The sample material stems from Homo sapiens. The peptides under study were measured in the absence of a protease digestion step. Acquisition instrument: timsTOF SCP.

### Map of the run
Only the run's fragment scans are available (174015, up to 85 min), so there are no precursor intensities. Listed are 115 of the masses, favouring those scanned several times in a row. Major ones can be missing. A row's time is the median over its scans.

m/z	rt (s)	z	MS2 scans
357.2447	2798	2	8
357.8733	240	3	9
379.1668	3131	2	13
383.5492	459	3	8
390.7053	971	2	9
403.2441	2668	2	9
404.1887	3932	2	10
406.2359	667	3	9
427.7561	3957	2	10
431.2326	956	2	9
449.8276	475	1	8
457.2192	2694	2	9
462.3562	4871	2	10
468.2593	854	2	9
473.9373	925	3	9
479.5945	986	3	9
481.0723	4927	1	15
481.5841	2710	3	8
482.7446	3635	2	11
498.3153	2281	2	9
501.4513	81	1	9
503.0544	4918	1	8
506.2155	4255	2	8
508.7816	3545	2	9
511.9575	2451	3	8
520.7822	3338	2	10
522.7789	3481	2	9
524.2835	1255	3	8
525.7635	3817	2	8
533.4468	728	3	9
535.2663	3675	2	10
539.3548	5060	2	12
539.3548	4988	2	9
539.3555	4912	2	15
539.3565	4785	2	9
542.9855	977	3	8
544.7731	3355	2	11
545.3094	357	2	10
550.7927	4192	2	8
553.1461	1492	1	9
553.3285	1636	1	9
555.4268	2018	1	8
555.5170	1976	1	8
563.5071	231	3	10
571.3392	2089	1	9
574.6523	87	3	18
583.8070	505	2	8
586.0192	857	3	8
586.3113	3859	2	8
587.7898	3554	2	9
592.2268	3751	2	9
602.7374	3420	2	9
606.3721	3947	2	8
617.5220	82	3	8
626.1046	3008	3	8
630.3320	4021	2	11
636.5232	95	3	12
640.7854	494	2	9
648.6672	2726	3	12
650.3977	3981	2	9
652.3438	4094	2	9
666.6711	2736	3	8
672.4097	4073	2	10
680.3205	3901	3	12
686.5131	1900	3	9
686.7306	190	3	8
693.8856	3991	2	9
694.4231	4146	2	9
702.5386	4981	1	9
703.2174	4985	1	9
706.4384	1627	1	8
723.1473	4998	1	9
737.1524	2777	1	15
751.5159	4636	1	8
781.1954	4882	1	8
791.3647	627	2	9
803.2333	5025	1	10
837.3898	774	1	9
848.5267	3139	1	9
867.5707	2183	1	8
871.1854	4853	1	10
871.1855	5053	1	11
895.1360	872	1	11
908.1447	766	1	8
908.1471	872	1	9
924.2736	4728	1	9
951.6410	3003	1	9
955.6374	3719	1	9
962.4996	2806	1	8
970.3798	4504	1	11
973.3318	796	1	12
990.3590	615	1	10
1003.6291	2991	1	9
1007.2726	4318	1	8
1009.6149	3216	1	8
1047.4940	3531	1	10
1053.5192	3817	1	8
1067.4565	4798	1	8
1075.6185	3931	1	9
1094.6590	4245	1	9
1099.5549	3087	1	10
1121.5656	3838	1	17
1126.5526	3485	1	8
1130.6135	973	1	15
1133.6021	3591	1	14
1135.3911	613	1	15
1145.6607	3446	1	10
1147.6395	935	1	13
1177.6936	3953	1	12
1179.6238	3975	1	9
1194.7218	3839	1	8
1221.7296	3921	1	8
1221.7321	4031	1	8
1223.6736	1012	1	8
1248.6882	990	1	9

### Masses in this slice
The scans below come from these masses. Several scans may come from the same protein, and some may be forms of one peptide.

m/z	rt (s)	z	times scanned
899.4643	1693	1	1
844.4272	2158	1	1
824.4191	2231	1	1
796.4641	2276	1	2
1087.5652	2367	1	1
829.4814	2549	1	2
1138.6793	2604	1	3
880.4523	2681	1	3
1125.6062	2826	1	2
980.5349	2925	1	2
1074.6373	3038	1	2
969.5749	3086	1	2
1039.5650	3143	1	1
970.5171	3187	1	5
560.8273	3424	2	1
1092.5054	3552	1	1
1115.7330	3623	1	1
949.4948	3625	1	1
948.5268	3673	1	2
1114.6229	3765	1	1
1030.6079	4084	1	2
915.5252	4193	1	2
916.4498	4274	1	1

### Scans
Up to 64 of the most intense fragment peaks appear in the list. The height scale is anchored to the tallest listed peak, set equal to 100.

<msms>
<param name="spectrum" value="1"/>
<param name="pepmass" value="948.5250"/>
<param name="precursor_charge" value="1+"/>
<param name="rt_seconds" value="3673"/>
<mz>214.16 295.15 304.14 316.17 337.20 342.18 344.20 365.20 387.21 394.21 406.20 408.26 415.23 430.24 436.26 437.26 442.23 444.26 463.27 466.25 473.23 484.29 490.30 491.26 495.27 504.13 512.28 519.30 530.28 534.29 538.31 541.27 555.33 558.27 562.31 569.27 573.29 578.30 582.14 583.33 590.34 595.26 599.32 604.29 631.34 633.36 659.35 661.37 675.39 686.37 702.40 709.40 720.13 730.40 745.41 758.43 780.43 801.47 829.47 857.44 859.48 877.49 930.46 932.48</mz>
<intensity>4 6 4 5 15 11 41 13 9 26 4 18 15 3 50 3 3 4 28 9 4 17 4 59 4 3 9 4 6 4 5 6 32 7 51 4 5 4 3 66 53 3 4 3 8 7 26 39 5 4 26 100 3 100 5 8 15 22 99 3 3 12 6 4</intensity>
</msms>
Candidates:
#1 APAPVFFVT | 85%
Assigned peaks:
295.15 FF internal
344.20 PVF internal
394.21 VFF internal
408.26 a5
415.23 APVF internal
436.26 b5
437.26 b5 M+1
491.26 PVFF internal
495.27 y4-H2O
512.28 PAPVF internal
555.33 a6
583.33 b6
590.34 PVFFV internal
659.35 PAPVFF internal
702.40 a7
709.40 y6
730.40 b7
780.43 y7
801.47 a8
829.47 b8
859.48 y8-H2O
877.49 y8

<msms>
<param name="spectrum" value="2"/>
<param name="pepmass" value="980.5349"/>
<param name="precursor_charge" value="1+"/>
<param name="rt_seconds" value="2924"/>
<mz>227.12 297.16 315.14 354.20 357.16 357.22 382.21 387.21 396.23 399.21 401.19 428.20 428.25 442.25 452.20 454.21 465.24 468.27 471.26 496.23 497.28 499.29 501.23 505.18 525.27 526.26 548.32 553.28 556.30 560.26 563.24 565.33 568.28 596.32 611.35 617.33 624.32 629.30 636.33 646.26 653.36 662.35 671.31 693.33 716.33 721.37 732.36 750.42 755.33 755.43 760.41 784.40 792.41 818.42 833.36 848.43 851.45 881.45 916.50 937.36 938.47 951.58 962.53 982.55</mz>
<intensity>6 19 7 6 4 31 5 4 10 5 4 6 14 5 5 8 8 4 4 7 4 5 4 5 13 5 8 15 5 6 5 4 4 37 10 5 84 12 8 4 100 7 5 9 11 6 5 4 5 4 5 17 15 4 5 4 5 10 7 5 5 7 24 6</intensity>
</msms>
Candidates:
#1 VPMPQAPAGL | 99%
Protein: Small nuclear ribonucleoprotein-associated proteins B and B' (SNRPB, P14678)
Assigned peaks:
297.16 PQA internal
357.16 MPQ internal
357.22 y4
428.20 MPQA internal
428.25 y5
454.21 PMPQ internal
465.24 PQAPA internal
553.28 b5
556.30 y6
596.32 a6
624.32 b6
636.33 y7-NH3
653.36 y7
721.37 b7
784.40 y8
792.41 b8
881.45 y9
962.53 p-H2O

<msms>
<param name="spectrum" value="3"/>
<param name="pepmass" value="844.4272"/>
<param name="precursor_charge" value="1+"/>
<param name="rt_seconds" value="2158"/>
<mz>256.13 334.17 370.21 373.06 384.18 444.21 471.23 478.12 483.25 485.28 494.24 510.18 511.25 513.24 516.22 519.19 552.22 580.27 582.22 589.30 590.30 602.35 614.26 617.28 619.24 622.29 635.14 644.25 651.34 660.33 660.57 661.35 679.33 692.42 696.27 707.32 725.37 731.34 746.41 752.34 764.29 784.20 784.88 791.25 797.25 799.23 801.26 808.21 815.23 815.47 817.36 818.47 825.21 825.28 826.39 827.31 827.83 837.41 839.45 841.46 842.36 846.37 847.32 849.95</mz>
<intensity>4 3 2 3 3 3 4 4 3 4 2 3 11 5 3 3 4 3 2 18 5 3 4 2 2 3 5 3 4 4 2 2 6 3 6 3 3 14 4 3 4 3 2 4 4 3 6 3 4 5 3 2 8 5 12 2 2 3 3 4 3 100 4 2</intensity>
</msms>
Candidates:
#1 SPAPGTPAF | 90%
Protein: IgG receptor FcRn large subunit p51 (FCGRT, P55899)
Assigned peaks:
256.13 b3
334.17 y3
483.25 a6
511.25 b6
589.30 y6
590.30 b7-H2O
651.34 a8
660.33 y7
679.33 b8
826.39 p-H2O

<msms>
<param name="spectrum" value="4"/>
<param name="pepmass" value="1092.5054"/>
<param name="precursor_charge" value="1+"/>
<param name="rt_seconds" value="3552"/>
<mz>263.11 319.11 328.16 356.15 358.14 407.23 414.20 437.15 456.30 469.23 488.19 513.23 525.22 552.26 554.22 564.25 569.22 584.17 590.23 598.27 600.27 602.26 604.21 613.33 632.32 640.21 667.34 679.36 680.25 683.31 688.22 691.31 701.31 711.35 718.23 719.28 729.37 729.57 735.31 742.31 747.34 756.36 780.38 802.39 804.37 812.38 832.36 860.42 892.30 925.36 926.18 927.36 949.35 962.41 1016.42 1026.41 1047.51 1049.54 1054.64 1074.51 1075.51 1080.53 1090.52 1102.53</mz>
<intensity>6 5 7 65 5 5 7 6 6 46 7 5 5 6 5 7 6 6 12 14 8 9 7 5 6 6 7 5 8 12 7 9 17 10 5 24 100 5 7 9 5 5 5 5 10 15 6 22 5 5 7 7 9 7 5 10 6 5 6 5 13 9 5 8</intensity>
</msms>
Candidates:
#1 TMMPEEIEL | 99%
Protein: bMERB domain-containing protein 1 (BMERB1, Q96MC5)
Assigned peaks:
356.15 PEE internal
358.14 MPE internal
469.23 PEEI internal
590.23 b5
598.27 PEEIE internal
632.32 y5
711.35 y6-H2O
719.28 b6
729.37 y6
804.37 a7
832.36 b7
860.42 y7
1074.51 p-H2O

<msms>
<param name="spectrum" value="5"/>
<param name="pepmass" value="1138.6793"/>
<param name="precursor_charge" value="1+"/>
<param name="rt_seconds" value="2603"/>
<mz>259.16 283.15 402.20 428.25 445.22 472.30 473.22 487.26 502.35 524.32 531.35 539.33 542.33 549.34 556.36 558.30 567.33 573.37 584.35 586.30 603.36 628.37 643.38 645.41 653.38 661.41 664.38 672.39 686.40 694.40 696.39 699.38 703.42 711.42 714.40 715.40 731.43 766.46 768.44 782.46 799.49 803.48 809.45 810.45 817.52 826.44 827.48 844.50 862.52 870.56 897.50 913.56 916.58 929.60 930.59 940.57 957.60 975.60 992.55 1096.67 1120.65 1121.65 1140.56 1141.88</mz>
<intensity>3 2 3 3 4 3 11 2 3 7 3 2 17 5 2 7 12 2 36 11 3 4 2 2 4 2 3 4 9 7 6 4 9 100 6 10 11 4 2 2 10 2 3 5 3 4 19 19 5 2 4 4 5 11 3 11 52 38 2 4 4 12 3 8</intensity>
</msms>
Candidates:
#1 KIADRFLLY | 99%
Protein: LIM domain transcription factor LMO4 (LMO4, P61968)
Assigned peaks:
428.25 b4
556.36 a5
567.33 b5-NH3
584.35 b5
694.40 y5-NH3
703.42 a6
711.42 y5
714.40 b6-NH3
731.43 b6
826.44 y6
827.48 b7-NH3
844.50 b7
897.50 y7
929.60 a8
930.59 a8 M+1
940.57 b8-NH3
957.60 b8
992.55 y8-H2O
1120.65 p-H2O
1121.65 p-NH3

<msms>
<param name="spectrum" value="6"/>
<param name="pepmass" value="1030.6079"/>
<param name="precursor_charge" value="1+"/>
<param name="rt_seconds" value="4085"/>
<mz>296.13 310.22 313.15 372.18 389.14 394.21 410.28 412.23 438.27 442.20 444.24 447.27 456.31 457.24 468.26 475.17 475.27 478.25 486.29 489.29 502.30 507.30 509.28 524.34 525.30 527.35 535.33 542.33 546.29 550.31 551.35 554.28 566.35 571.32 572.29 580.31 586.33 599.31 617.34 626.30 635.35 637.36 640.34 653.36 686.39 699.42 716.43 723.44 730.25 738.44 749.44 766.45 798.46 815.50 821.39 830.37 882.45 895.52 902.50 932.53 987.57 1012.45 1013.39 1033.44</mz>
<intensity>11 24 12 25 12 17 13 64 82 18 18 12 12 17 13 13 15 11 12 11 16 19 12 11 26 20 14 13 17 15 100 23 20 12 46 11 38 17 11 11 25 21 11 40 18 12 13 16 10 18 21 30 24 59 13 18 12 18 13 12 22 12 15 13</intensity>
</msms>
Candidates:
#1 SQPVLQIFV | 99%
Protein: Long-chain-fatty-acid--CoA ligase 5 (ACSL5, Q9ULC5)
Assigned peaks:
313.15 b3
394.21 b4-H2O
412.23 b4
438.27 QPVL internal
489.29 y4-NH3
502.30 LQIF internal
507.30 b5-H2O
525.30 b5
551.35 PVLQI internal
635.35 b6-H2O
653.36 b6
749.44 b7-NH3
766.45 b7
798.46 y7-NH3
815.50 y7
895.52 b8-H2O

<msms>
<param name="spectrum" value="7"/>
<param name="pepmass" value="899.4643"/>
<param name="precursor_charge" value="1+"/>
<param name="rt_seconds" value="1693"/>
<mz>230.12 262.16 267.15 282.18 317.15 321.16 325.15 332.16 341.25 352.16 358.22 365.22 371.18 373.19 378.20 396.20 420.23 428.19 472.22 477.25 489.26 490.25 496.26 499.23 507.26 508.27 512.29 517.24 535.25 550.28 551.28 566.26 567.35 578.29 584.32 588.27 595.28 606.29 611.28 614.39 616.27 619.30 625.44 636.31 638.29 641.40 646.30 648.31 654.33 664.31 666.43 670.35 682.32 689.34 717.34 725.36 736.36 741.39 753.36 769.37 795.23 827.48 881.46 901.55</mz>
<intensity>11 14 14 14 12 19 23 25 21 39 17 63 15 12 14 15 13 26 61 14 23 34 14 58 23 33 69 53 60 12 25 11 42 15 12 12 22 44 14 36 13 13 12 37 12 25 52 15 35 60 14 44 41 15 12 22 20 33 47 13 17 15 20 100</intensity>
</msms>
Candidates:
#1 GTASAFFAK | 99%
Protein: Prospero homeobox protein 1 (PROX1, Q92786)
Assigned peaks:
230.12 b3
317.15 b4
365.22 y3
507.26 a6
512.29 y4
517.24 b6-H2O
535.25 b6
654.33 a7
664.31 b7-H2O
670.35 y6
682.32 b7
725.36 a8
741.39 y7
753.36 b8
881.46 p-H2O

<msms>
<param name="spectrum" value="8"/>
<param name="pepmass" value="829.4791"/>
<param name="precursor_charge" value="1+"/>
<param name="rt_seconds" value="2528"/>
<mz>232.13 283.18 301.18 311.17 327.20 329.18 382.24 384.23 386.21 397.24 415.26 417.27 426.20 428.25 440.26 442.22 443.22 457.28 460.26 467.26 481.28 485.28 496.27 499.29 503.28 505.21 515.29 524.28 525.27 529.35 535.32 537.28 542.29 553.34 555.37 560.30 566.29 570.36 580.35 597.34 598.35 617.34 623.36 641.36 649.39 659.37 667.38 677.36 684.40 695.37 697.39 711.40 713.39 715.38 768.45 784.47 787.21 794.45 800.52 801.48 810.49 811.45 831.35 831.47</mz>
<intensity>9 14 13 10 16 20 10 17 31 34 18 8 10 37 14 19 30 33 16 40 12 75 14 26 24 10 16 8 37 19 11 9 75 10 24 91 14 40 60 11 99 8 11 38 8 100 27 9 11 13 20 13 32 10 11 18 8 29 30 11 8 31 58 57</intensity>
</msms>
Candidates:
#1 AVVGTGLNV | 85%
#2 GLVNTLVN | 15%
Another sequence also explains some of the peaks.
Protein: Lipase member H (LIPH, Q8WWY8)
Assigned peaks (top candidate):
232.13 y2
327.20 b4
329.18 GTGL internal
384.23 y4-H2O
386.21 TGLN internal
428.25 b5
457.28 a6
467.26 b6-H2O
485.28 b6
503.28 y5
542.29 y6-H2O
560.30 y6
570.36 a7
580.35 b7-H2O
598.35 b7
641.36 y7-H2O
659.37 y7
695.37 b8-NH3
811.45 p-H2O

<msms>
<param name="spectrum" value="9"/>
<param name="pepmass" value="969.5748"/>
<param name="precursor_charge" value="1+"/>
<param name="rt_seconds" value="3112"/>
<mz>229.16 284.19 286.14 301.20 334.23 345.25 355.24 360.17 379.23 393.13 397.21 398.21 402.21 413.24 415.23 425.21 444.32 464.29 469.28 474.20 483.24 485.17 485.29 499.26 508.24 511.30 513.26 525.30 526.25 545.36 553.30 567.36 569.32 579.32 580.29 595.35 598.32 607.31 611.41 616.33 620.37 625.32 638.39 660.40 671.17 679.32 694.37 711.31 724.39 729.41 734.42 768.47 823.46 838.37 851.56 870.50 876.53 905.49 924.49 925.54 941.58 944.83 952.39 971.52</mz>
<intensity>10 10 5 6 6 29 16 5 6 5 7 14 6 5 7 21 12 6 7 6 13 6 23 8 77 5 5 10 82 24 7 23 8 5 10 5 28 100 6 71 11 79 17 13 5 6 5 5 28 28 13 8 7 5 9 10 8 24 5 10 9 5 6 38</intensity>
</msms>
Candidates:
#1 [Gln->pyro-Glu]-QVVDTVVKV | 99%
Protein: Prospero homeobox protein 1 (PROX1, Q92786)
Assigned peaks:
345.25 y3
397.21 a4
415.23 VVDT internal
425.21 b4
444.32 y4
508.24 b5-H2O
526.25 b5
545.36 y5
607.31 b6-H2O
625.32 b6
660.40 y6
724.39 b7

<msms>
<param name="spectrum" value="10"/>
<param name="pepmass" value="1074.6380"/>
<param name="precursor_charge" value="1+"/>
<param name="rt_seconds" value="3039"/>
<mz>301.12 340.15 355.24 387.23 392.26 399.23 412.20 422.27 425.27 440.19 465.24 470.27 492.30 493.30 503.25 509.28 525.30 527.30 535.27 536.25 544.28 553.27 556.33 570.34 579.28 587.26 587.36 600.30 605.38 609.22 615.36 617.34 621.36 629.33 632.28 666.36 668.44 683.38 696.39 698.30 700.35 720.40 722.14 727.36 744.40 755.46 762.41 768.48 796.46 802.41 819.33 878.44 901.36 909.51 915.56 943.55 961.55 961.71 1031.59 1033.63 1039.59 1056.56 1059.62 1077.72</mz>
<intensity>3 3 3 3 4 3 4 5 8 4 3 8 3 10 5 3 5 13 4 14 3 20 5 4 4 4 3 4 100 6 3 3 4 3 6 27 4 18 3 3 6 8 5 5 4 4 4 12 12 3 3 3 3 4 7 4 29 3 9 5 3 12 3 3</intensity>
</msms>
Candidates:
#1 ILQDGRIFI | 99%
Protein: Small nuclear ribonucleoprotein-associated proteins B and B' (SNRPB, P14678) (or a close relative)
Assigned peaks:
301.12 QDG internal
355.24 b3
392.26 y3
470.27 b4
509.28 b5-H2O
605.38 y5
666.36 b6-NH3
683.38 b6
720.40 y6
768.48 a7
796.46 b7
943.55 b8
961.55 y8

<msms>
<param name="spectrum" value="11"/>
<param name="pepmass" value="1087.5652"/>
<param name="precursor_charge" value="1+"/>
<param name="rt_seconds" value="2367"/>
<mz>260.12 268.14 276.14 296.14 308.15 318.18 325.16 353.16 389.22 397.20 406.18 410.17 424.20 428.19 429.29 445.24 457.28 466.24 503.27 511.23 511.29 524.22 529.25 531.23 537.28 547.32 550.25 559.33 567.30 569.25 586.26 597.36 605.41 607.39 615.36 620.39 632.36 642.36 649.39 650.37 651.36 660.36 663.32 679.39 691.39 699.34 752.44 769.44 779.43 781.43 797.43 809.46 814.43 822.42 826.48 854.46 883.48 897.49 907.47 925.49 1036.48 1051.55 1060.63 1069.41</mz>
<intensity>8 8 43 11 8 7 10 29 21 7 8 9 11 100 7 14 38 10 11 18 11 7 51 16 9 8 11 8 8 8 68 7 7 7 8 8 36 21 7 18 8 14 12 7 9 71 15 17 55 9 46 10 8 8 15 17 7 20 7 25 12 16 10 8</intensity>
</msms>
Candidates:
#1 GFALLGTHGASG | 99%
Protein: Basigin (BSG, P35613)
Assigned peaks:
276.14 b3
296.14 GTH internal
353.16 GTHG internal
389.22 b4
428.19 y5
511.23 y6-H2O
529.25 y6
559.33 b6
586.26 y7
642.36 b7-H2O
660.36 b7
699.34 y8
769.44 a8
779.43 b8-H2O
797.43 b8
854.46 b9
883.48 y10
897.49 a10
907.47 b10-H2O
925.49 b10

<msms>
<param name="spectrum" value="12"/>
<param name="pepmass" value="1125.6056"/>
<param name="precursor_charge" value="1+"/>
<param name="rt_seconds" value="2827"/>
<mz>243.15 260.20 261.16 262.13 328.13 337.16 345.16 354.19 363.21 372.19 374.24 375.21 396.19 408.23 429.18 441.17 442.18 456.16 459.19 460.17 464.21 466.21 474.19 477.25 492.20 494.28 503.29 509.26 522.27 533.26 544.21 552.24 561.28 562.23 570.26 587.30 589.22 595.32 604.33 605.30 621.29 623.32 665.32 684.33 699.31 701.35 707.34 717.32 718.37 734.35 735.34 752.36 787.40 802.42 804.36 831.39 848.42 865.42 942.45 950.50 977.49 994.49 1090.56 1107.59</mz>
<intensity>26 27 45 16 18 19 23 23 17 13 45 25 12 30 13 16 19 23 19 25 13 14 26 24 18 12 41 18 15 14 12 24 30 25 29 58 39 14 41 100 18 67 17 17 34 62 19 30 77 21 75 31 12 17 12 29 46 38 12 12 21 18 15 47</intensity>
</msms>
Candidates:
#1 FLFNTENKL | 99%
Protein: Isopentenyl-diphosphate Delta-isomerase 1 (IDI1, Q13907)
Assigned peaks:
260.20 y2
261.16 b2
372.19 ENK internal
374.24 y3
375.21 LFN internal
408.23 b3
459.19 NTEN internal
492.20 FNTE internal
494.28 a4
503.29 y4
522.27 b4
587.30 y5-NH3
595.32 a5
604.33 y5
605.30 b5-H2O
623.32 b5
701.35 y6-NH3
718.37 y6
734.35 b6-H2O
735.34 b6-NH3
752.36 b6
977.49 b8-NH3
994.49 b8
1107.59 p-H2O

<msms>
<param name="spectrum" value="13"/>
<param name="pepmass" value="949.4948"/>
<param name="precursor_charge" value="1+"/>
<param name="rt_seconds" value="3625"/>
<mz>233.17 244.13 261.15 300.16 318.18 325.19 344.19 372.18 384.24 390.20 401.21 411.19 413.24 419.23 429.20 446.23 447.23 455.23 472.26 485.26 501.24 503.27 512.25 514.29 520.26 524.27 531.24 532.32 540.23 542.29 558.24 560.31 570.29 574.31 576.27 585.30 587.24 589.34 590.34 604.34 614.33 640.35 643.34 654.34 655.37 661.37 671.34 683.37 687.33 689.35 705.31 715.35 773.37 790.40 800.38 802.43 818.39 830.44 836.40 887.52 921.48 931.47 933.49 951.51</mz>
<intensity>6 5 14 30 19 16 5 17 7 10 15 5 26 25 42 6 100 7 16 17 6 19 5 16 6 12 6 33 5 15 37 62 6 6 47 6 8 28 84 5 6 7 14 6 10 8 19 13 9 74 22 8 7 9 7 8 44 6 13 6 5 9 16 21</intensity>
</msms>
Candidates:
#1 FLGEIEEI | 50%
#2 FLGELEEI | 50%
Mass alone cannot separate the I and L versions.
Protein: Serine/threonine-protein phosphatase 2A 56 kDa regulatory subunit alpha isoform (PPP2R5A, Q15172) (or a close relative)
Assigned peaks (top candidate):
233.17 a2
300.16 LGE internal
318.18 b3
372.18 y3-H2O
413.24 LGEI internal
419.23 a4
429.20 GEIE internal
447.23 b4
485.26 y4-H2O
503.27 y4
532.32 a5
542.29 b5-H2O
560.31 b5
671.34 b6-H2O
689.35 b6
790.40 a7
800.38 b7-H2O
802.43 y7
818.39 b7
931.47 p-H2O

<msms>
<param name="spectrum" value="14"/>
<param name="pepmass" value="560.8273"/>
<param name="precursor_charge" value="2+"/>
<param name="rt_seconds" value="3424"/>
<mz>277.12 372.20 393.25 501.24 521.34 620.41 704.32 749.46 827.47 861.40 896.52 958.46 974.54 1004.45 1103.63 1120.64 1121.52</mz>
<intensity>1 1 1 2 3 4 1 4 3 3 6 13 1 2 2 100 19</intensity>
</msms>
Candidates:
#1 [Gln->pyro-Glu]-QLFEVKVFK | 90%
Protein: Ribonuclease H2 subunit B (RNASEH2B, Q5TBB1)
Assigned peaks:
372.20 b3
393.25 y3
501.24 b4
521.34 y4
620.41 y5
749.46 y6
827.47 b7
896.52 y7
974.54 b8
1120.64 p

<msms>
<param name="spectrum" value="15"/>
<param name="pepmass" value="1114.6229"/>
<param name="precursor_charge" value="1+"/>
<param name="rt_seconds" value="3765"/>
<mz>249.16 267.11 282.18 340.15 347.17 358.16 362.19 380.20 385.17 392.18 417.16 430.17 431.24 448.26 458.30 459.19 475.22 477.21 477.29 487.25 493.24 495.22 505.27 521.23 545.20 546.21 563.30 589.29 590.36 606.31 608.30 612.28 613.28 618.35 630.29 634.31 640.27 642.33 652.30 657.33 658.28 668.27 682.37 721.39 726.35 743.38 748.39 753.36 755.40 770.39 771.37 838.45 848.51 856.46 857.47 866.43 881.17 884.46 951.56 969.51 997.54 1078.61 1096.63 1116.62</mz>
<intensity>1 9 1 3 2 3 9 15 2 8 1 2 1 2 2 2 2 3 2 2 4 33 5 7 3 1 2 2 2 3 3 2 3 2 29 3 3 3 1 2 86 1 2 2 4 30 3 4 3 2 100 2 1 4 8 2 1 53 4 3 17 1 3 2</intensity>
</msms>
Candidates:
#1 HEIDYILLV | 99%
Protein: Isopentenyl-diphosphate Delta-isomerase 1 (IDI1, Q13907)
Assigned peaks:
267.11 b2
340.15 EID-H2O internal
358.16 EID internal
380.20 b3
392.18 IDY internal
477.21 b4-H2O
495.22 b4
505.27 IDYI internal
521.23 EIDY internal
630.29 a5
640.27 b5-H2O
658.28 b5
743.38 a6
753.36 b6-H2O
771.37 b6
848.51 y7
856.46 a7
866.43 b7-H2O
884.46 b7
997.54 b8

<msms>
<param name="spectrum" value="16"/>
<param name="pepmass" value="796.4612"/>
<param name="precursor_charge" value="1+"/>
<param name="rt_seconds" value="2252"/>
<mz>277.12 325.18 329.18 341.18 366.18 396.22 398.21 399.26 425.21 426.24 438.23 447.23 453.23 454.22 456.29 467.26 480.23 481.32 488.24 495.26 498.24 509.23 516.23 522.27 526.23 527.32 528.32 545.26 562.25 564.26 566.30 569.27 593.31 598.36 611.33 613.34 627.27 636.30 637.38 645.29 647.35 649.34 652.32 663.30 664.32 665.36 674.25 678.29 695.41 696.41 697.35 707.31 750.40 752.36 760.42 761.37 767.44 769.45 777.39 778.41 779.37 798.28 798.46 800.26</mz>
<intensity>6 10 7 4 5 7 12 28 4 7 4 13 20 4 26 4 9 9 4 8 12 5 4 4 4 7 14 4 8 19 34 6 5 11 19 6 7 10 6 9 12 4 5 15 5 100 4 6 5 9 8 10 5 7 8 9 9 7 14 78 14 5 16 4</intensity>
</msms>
Candidates:
#1 TPAAGPAVL | 99%
Protein: Maestro heat-like repeat-containing protein family member 1 (MROH1, Q8NDA8)
Assigned peaks:
341.18 b4
398.21 b5
399.26 y4
456.29 y5
467.26 a6
495.26 b6
527.32 y6
566.30 b7
598.36 y7
637.38 a8
647.35 b8-H2O
665.36 b8
695.41 y8

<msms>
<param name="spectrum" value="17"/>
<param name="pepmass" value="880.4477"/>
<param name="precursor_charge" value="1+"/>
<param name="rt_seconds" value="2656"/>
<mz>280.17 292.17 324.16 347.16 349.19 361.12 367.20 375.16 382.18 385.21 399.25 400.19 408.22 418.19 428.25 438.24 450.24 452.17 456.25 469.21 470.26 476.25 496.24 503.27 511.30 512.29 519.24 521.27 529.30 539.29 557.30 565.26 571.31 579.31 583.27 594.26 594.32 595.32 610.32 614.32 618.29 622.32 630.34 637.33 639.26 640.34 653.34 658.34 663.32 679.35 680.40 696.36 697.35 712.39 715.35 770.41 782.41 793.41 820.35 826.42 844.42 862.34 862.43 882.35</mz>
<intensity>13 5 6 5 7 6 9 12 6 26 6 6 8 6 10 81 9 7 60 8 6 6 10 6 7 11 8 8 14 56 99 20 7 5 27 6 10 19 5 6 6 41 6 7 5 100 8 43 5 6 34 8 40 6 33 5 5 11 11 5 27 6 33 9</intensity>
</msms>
Candidates:
#1 SPLSATTGF | 99%
Protein: Prospero homeobox protein 1 (PROX1, Q92786)
Assigned peaks:
324.16 y3
367.20 b4-H2O
385.21 b4
428.25 a5
438.24 b5-H2O
456.25 b5
470.26 PLSAT internal
496.24 y5
529.30 a6
539.29 b6-H2O
557.30 b6
565.26 y6-H2O
571.31 PLSATT internal
583.27 y6
630.34 a7
640.34 b7-H2O
658.34 b7
696.36 y7
697.35 b8-H2O
793.41 y8
862.43 p-H2O

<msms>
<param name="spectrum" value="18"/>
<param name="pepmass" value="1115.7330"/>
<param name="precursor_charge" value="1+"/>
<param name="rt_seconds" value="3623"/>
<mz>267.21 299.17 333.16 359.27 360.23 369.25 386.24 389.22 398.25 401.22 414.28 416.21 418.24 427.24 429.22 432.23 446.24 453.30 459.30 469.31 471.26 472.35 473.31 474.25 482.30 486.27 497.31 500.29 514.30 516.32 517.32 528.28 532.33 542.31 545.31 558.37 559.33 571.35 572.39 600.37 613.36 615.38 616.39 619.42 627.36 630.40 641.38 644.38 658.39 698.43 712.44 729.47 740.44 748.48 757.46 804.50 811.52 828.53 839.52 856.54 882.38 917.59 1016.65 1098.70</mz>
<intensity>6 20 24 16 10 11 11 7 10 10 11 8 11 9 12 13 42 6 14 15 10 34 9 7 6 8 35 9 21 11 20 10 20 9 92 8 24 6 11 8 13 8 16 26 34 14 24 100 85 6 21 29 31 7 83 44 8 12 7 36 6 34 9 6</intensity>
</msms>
Candidates:
#1 VVLGQFLVLK | 99%
Protein: Barrier-to-autointegration factor (BANF1, O75531)
Assigned peaks:
299.17 LGQ internal
333.16 GQF internal
359.27 y3
360.23 FLV internal
369.25 b4
389.22 QFL internal
446.24 LGQF internal
469.31 a5
472.35 y4
473.31 FLVL internal
497.31 b5
616.39 a6
619.42 y5
627.36 b6-NH3
644.38 b6
729.47 a7
740.44 b7-NH3
757.46 b7
804.50 y7
828.53 a8
839.52 b8-NH3
856.54 b8
917.59 y8
1016.65 y9
1098.70 p-NH3

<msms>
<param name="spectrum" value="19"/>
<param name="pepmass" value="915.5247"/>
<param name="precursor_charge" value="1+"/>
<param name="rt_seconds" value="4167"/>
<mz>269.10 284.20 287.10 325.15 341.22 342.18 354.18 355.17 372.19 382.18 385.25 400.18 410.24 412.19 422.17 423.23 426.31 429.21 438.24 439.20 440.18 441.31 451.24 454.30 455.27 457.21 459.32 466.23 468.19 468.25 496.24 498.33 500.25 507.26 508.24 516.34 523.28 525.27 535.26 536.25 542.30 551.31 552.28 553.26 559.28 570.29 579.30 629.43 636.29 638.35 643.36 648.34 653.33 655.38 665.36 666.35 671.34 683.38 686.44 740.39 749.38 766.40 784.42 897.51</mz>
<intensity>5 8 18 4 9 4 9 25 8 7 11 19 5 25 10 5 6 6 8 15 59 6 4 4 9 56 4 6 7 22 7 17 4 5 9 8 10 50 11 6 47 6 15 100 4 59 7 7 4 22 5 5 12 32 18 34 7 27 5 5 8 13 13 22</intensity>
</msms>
Candidates:
#1 DNGIGILTL | 99%
Protein: Ethylmalonyl-CoA decarboxylase (ECHDC1, Q9NTX5)
Assigned peaks:
284.20 IGI internal
287.10 b3
341.22 GIGI internal
342.18 NGIG internal
372.19 a4
385.25 GILT internal
400.18 b4
429.21 a5
439.20 b5-H2O
440.18 b5-NH3
441.31 y4-H2O
457.21 b5
459.32 y4
498.33 y5-H2O
516.34 y5
542.30 a6
552.28 b6-H2O
553.26 b6-NH3
570.29 b6
629.43 y6
655.38 a7
665.36 b7-H2O
666.35 b7-NH3
683.38 b7
686.44 y7
784.42 b8
897.51 p-H2O

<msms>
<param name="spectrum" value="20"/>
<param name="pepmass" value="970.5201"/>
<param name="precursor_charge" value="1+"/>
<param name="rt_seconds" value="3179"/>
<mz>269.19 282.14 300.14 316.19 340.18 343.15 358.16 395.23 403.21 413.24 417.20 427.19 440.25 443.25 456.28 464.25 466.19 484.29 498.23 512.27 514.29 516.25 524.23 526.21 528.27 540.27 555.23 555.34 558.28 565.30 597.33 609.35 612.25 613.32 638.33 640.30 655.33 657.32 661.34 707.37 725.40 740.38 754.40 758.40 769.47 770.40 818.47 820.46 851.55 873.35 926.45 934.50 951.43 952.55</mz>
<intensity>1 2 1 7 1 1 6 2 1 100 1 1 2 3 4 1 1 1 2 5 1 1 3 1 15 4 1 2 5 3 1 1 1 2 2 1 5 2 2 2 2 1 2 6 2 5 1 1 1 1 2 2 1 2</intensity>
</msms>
Candidates:
#1 SILEDPPSI | 99%
Protein: Integrator complex subunit 13 (INTS13, Q9NVM9)
Assigned peaks:
282.14 PPS internal
316.19 y3
358.16 LED internal
395.23 y4-H2O
413.24 y4
443.25 b4
528.27 y5
540.27 b5-H2O
558.28 b5
655.33 b6
657.32 y6
770.40 y7

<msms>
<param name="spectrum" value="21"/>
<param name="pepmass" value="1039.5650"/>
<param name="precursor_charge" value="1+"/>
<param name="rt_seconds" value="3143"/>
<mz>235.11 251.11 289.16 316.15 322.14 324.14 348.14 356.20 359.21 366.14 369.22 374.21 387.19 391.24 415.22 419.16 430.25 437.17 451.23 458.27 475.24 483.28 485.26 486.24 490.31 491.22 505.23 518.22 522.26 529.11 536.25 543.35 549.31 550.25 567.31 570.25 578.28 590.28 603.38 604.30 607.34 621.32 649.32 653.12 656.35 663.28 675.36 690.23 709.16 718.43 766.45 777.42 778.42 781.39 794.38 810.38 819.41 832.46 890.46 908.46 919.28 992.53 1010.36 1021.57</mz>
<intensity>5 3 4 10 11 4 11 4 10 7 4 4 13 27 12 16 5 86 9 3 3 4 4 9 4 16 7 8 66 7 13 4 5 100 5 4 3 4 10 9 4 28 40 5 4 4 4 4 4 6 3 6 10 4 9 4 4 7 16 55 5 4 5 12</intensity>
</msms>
Candidates:
#1 AYSDIVKMI | 95%
Protein: Serine/threonine-protein phosphatase 2A 56 kDa regulatory subunit alpha isoform (PPP2R5A, Q15172)
Assigned peaks:
235.11 b2
251.11 YS internal
316.15 SDI internal
322.14 b3
391.24 y3
415.22 SDIV internal
419.16 b4-H2O
437.17 b4
490.31 y4
522.26 a5
550.25 b5
621.32 a6
649.32 b6
718.43 y6
777.42 b7
890.46 b8-H2O
908.46 b8

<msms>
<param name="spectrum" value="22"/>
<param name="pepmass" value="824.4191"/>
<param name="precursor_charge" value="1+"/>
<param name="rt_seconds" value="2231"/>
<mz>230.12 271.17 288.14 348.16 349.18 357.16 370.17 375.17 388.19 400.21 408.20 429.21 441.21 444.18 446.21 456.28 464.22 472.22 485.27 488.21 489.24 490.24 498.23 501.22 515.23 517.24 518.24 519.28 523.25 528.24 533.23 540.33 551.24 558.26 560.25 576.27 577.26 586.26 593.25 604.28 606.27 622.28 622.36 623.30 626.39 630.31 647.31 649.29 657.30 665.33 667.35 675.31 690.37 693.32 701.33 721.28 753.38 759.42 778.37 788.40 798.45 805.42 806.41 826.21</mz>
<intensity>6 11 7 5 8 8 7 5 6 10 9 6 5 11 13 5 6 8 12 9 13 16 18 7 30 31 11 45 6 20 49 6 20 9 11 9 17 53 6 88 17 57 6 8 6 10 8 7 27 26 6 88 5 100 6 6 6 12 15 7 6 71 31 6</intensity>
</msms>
Candidates:
#1 ASFTGSAAI | 99%
Protein: Histone-lysine N-methyltransferase EHMT2 (EHMT2, Q96KQ7)
Assigned peaks:
400.21 y5-H2O
446.21 b5-H2O
464.22 b5
519.28 y6
523.25 a6
533.23 b6-H2O
551.24 b6
604.28 b7-H2O
622.28 b7
623.30 b7 M+1
665.33 a8
675.31 b8-H2O
693.32 b8
753.38 y8
806.41 p-H2O

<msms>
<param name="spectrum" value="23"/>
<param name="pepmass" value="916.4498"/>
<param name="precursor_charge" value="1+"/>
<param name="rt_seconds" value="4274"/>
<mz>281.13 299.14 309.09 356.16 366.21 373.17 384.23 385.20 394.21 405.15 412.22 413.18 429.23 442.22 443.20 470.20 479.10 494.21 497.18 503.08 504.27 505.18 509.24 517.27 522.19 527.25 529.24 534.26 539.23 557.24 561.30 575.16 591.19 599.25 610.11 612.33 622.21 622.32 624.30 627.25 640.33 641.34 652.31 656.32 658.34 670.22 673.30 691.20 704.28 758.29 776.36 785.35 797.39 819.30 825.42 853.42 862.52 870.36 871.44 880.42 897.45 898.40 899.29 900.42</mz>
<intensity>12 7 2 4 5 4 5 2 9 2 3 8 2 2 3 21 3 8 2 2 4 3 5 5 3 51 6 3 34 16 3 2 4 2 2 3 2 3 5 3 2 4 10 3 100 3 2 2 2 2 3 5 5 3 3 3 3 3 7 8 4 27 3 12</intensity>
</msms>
Candidates:
#1 [Gln->pyro-Glu]-QFPGGSIDL | 99%
Protein: Ethylmalonyl-CoA decarboxylase (ECHDC1, Q9NTX5)
Assigned peaks:
299.14 PGGS internal
356.16 b3
373.17 GSID internal
412.22 PGGSI internal
413.18 b4
429.23 y4-H2O
442.22 a5
470.20 b5
504.27 y5
527.25 PGGSID internal
529.24 a6
539.23 b6-H2O
557.24 b6
561.30 y6
640.33 y7-H2O
652.31 b7-H2O
658.34 y7
785.35 b8

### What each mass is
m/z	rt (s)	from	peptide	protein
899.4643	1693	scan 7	GTASAFFAK	PROX1
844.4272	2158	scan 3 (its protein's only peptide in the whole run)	SPAPGTPAF	FCGRT (rests on one peptide)
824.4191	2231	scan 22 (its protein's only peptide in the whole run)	ASFTGSAAI	EHMT2 (rests on one peptide)
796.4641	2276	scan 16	TPAAGPAVL	MROH1
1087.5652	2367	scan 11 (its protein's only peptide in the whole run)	GFALLGTHGASG	BSG (rests on one peptide)
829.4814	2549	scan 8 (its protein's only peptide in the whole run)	AVVGTGLNV	LIPH (rests on one peptide)
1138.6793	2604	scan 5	KIADRFLLY	LMO4
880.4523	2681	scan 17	SPLSATTGF	PROX1
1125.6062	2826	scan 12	FLFNTENKL	IDI1
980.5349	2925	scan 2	VPMPQAPAGL	SNRPB
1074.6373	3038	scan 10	ILQDGRIFI	SNRPB (or a close relative)
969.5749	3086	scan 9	[Gln->pyro-Glu]-QVVDTVVKV	PROX1
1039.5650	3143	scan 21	AYSDIVKMI	PPP2R5A
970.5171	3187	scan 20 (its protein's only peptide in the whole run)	SILEDPPSI	INTS13 (rests on one peptide)
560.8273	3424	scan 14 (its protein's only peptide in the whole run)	[Gln->pyro-Glu]-QLFEVKVFK	RNASEH2B (rests on one peptide)
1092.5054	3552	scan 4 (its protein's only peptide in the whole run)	TMMPEEIEL	BMERB1 (rests on one peptide)
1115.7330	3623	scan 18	VVLGQFLVLK	BANF1
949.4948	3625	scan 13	FLGEIEEI (I or L uncertain)	PPP2R5A (or a close relative)
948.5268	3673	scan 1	APAPVFFVT	-
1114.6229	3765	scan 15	HEIDYILLV	IDI1
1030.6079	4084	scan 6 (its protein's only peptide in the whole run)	SQPVLQIFV	ACSL5 (rests on one peptide)
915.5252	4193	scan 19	DNGIGILTL	ECHDC1
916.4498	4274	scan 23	[Gln->pyro-Glu]-QFPGGSIDL	ECHDC1

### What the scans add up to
- Scans 2 and 10: 2 peptides of Small nuclear ribonucleoprotein-associated proteins B and B' (SNRPB, P14678). These scans cover residues 20-28 and 118-127 of its 240 residues. 1 of the peptides could also come from a close relative.
- Scans 7, 9 and 17: 3 peptides of Prospero homeobox protein 1 (PROX1, Q92786). These scans cover residues 28-36, 362-370 and 467-475 of its 737 residues.
- Scans 12 and 15: 2 peptides of Isopentenyl-diphosphate Delta-isomerase 1 (IDI1, Q13907). These scans cover residues 57-65 and 147-155 of its 227 residues.
- Scans 13 and 21: 2 peptides of Serine/threonine-protein phosphatase 2A 56 kDa regulatory subunit alpha isoform (PPP2R5A, Q15172). These scans cover residues 119-127 and 329-336 of its 486 residues. 1 of the peptides could also come from a close relative.
- Scans 19 and 23: 2 peptides of Ethylmalonyl-CoA decarboxylase (ECHDC1, Q9NTX5). These scans cover residues 49-57 and 61-69 of its 307 residues.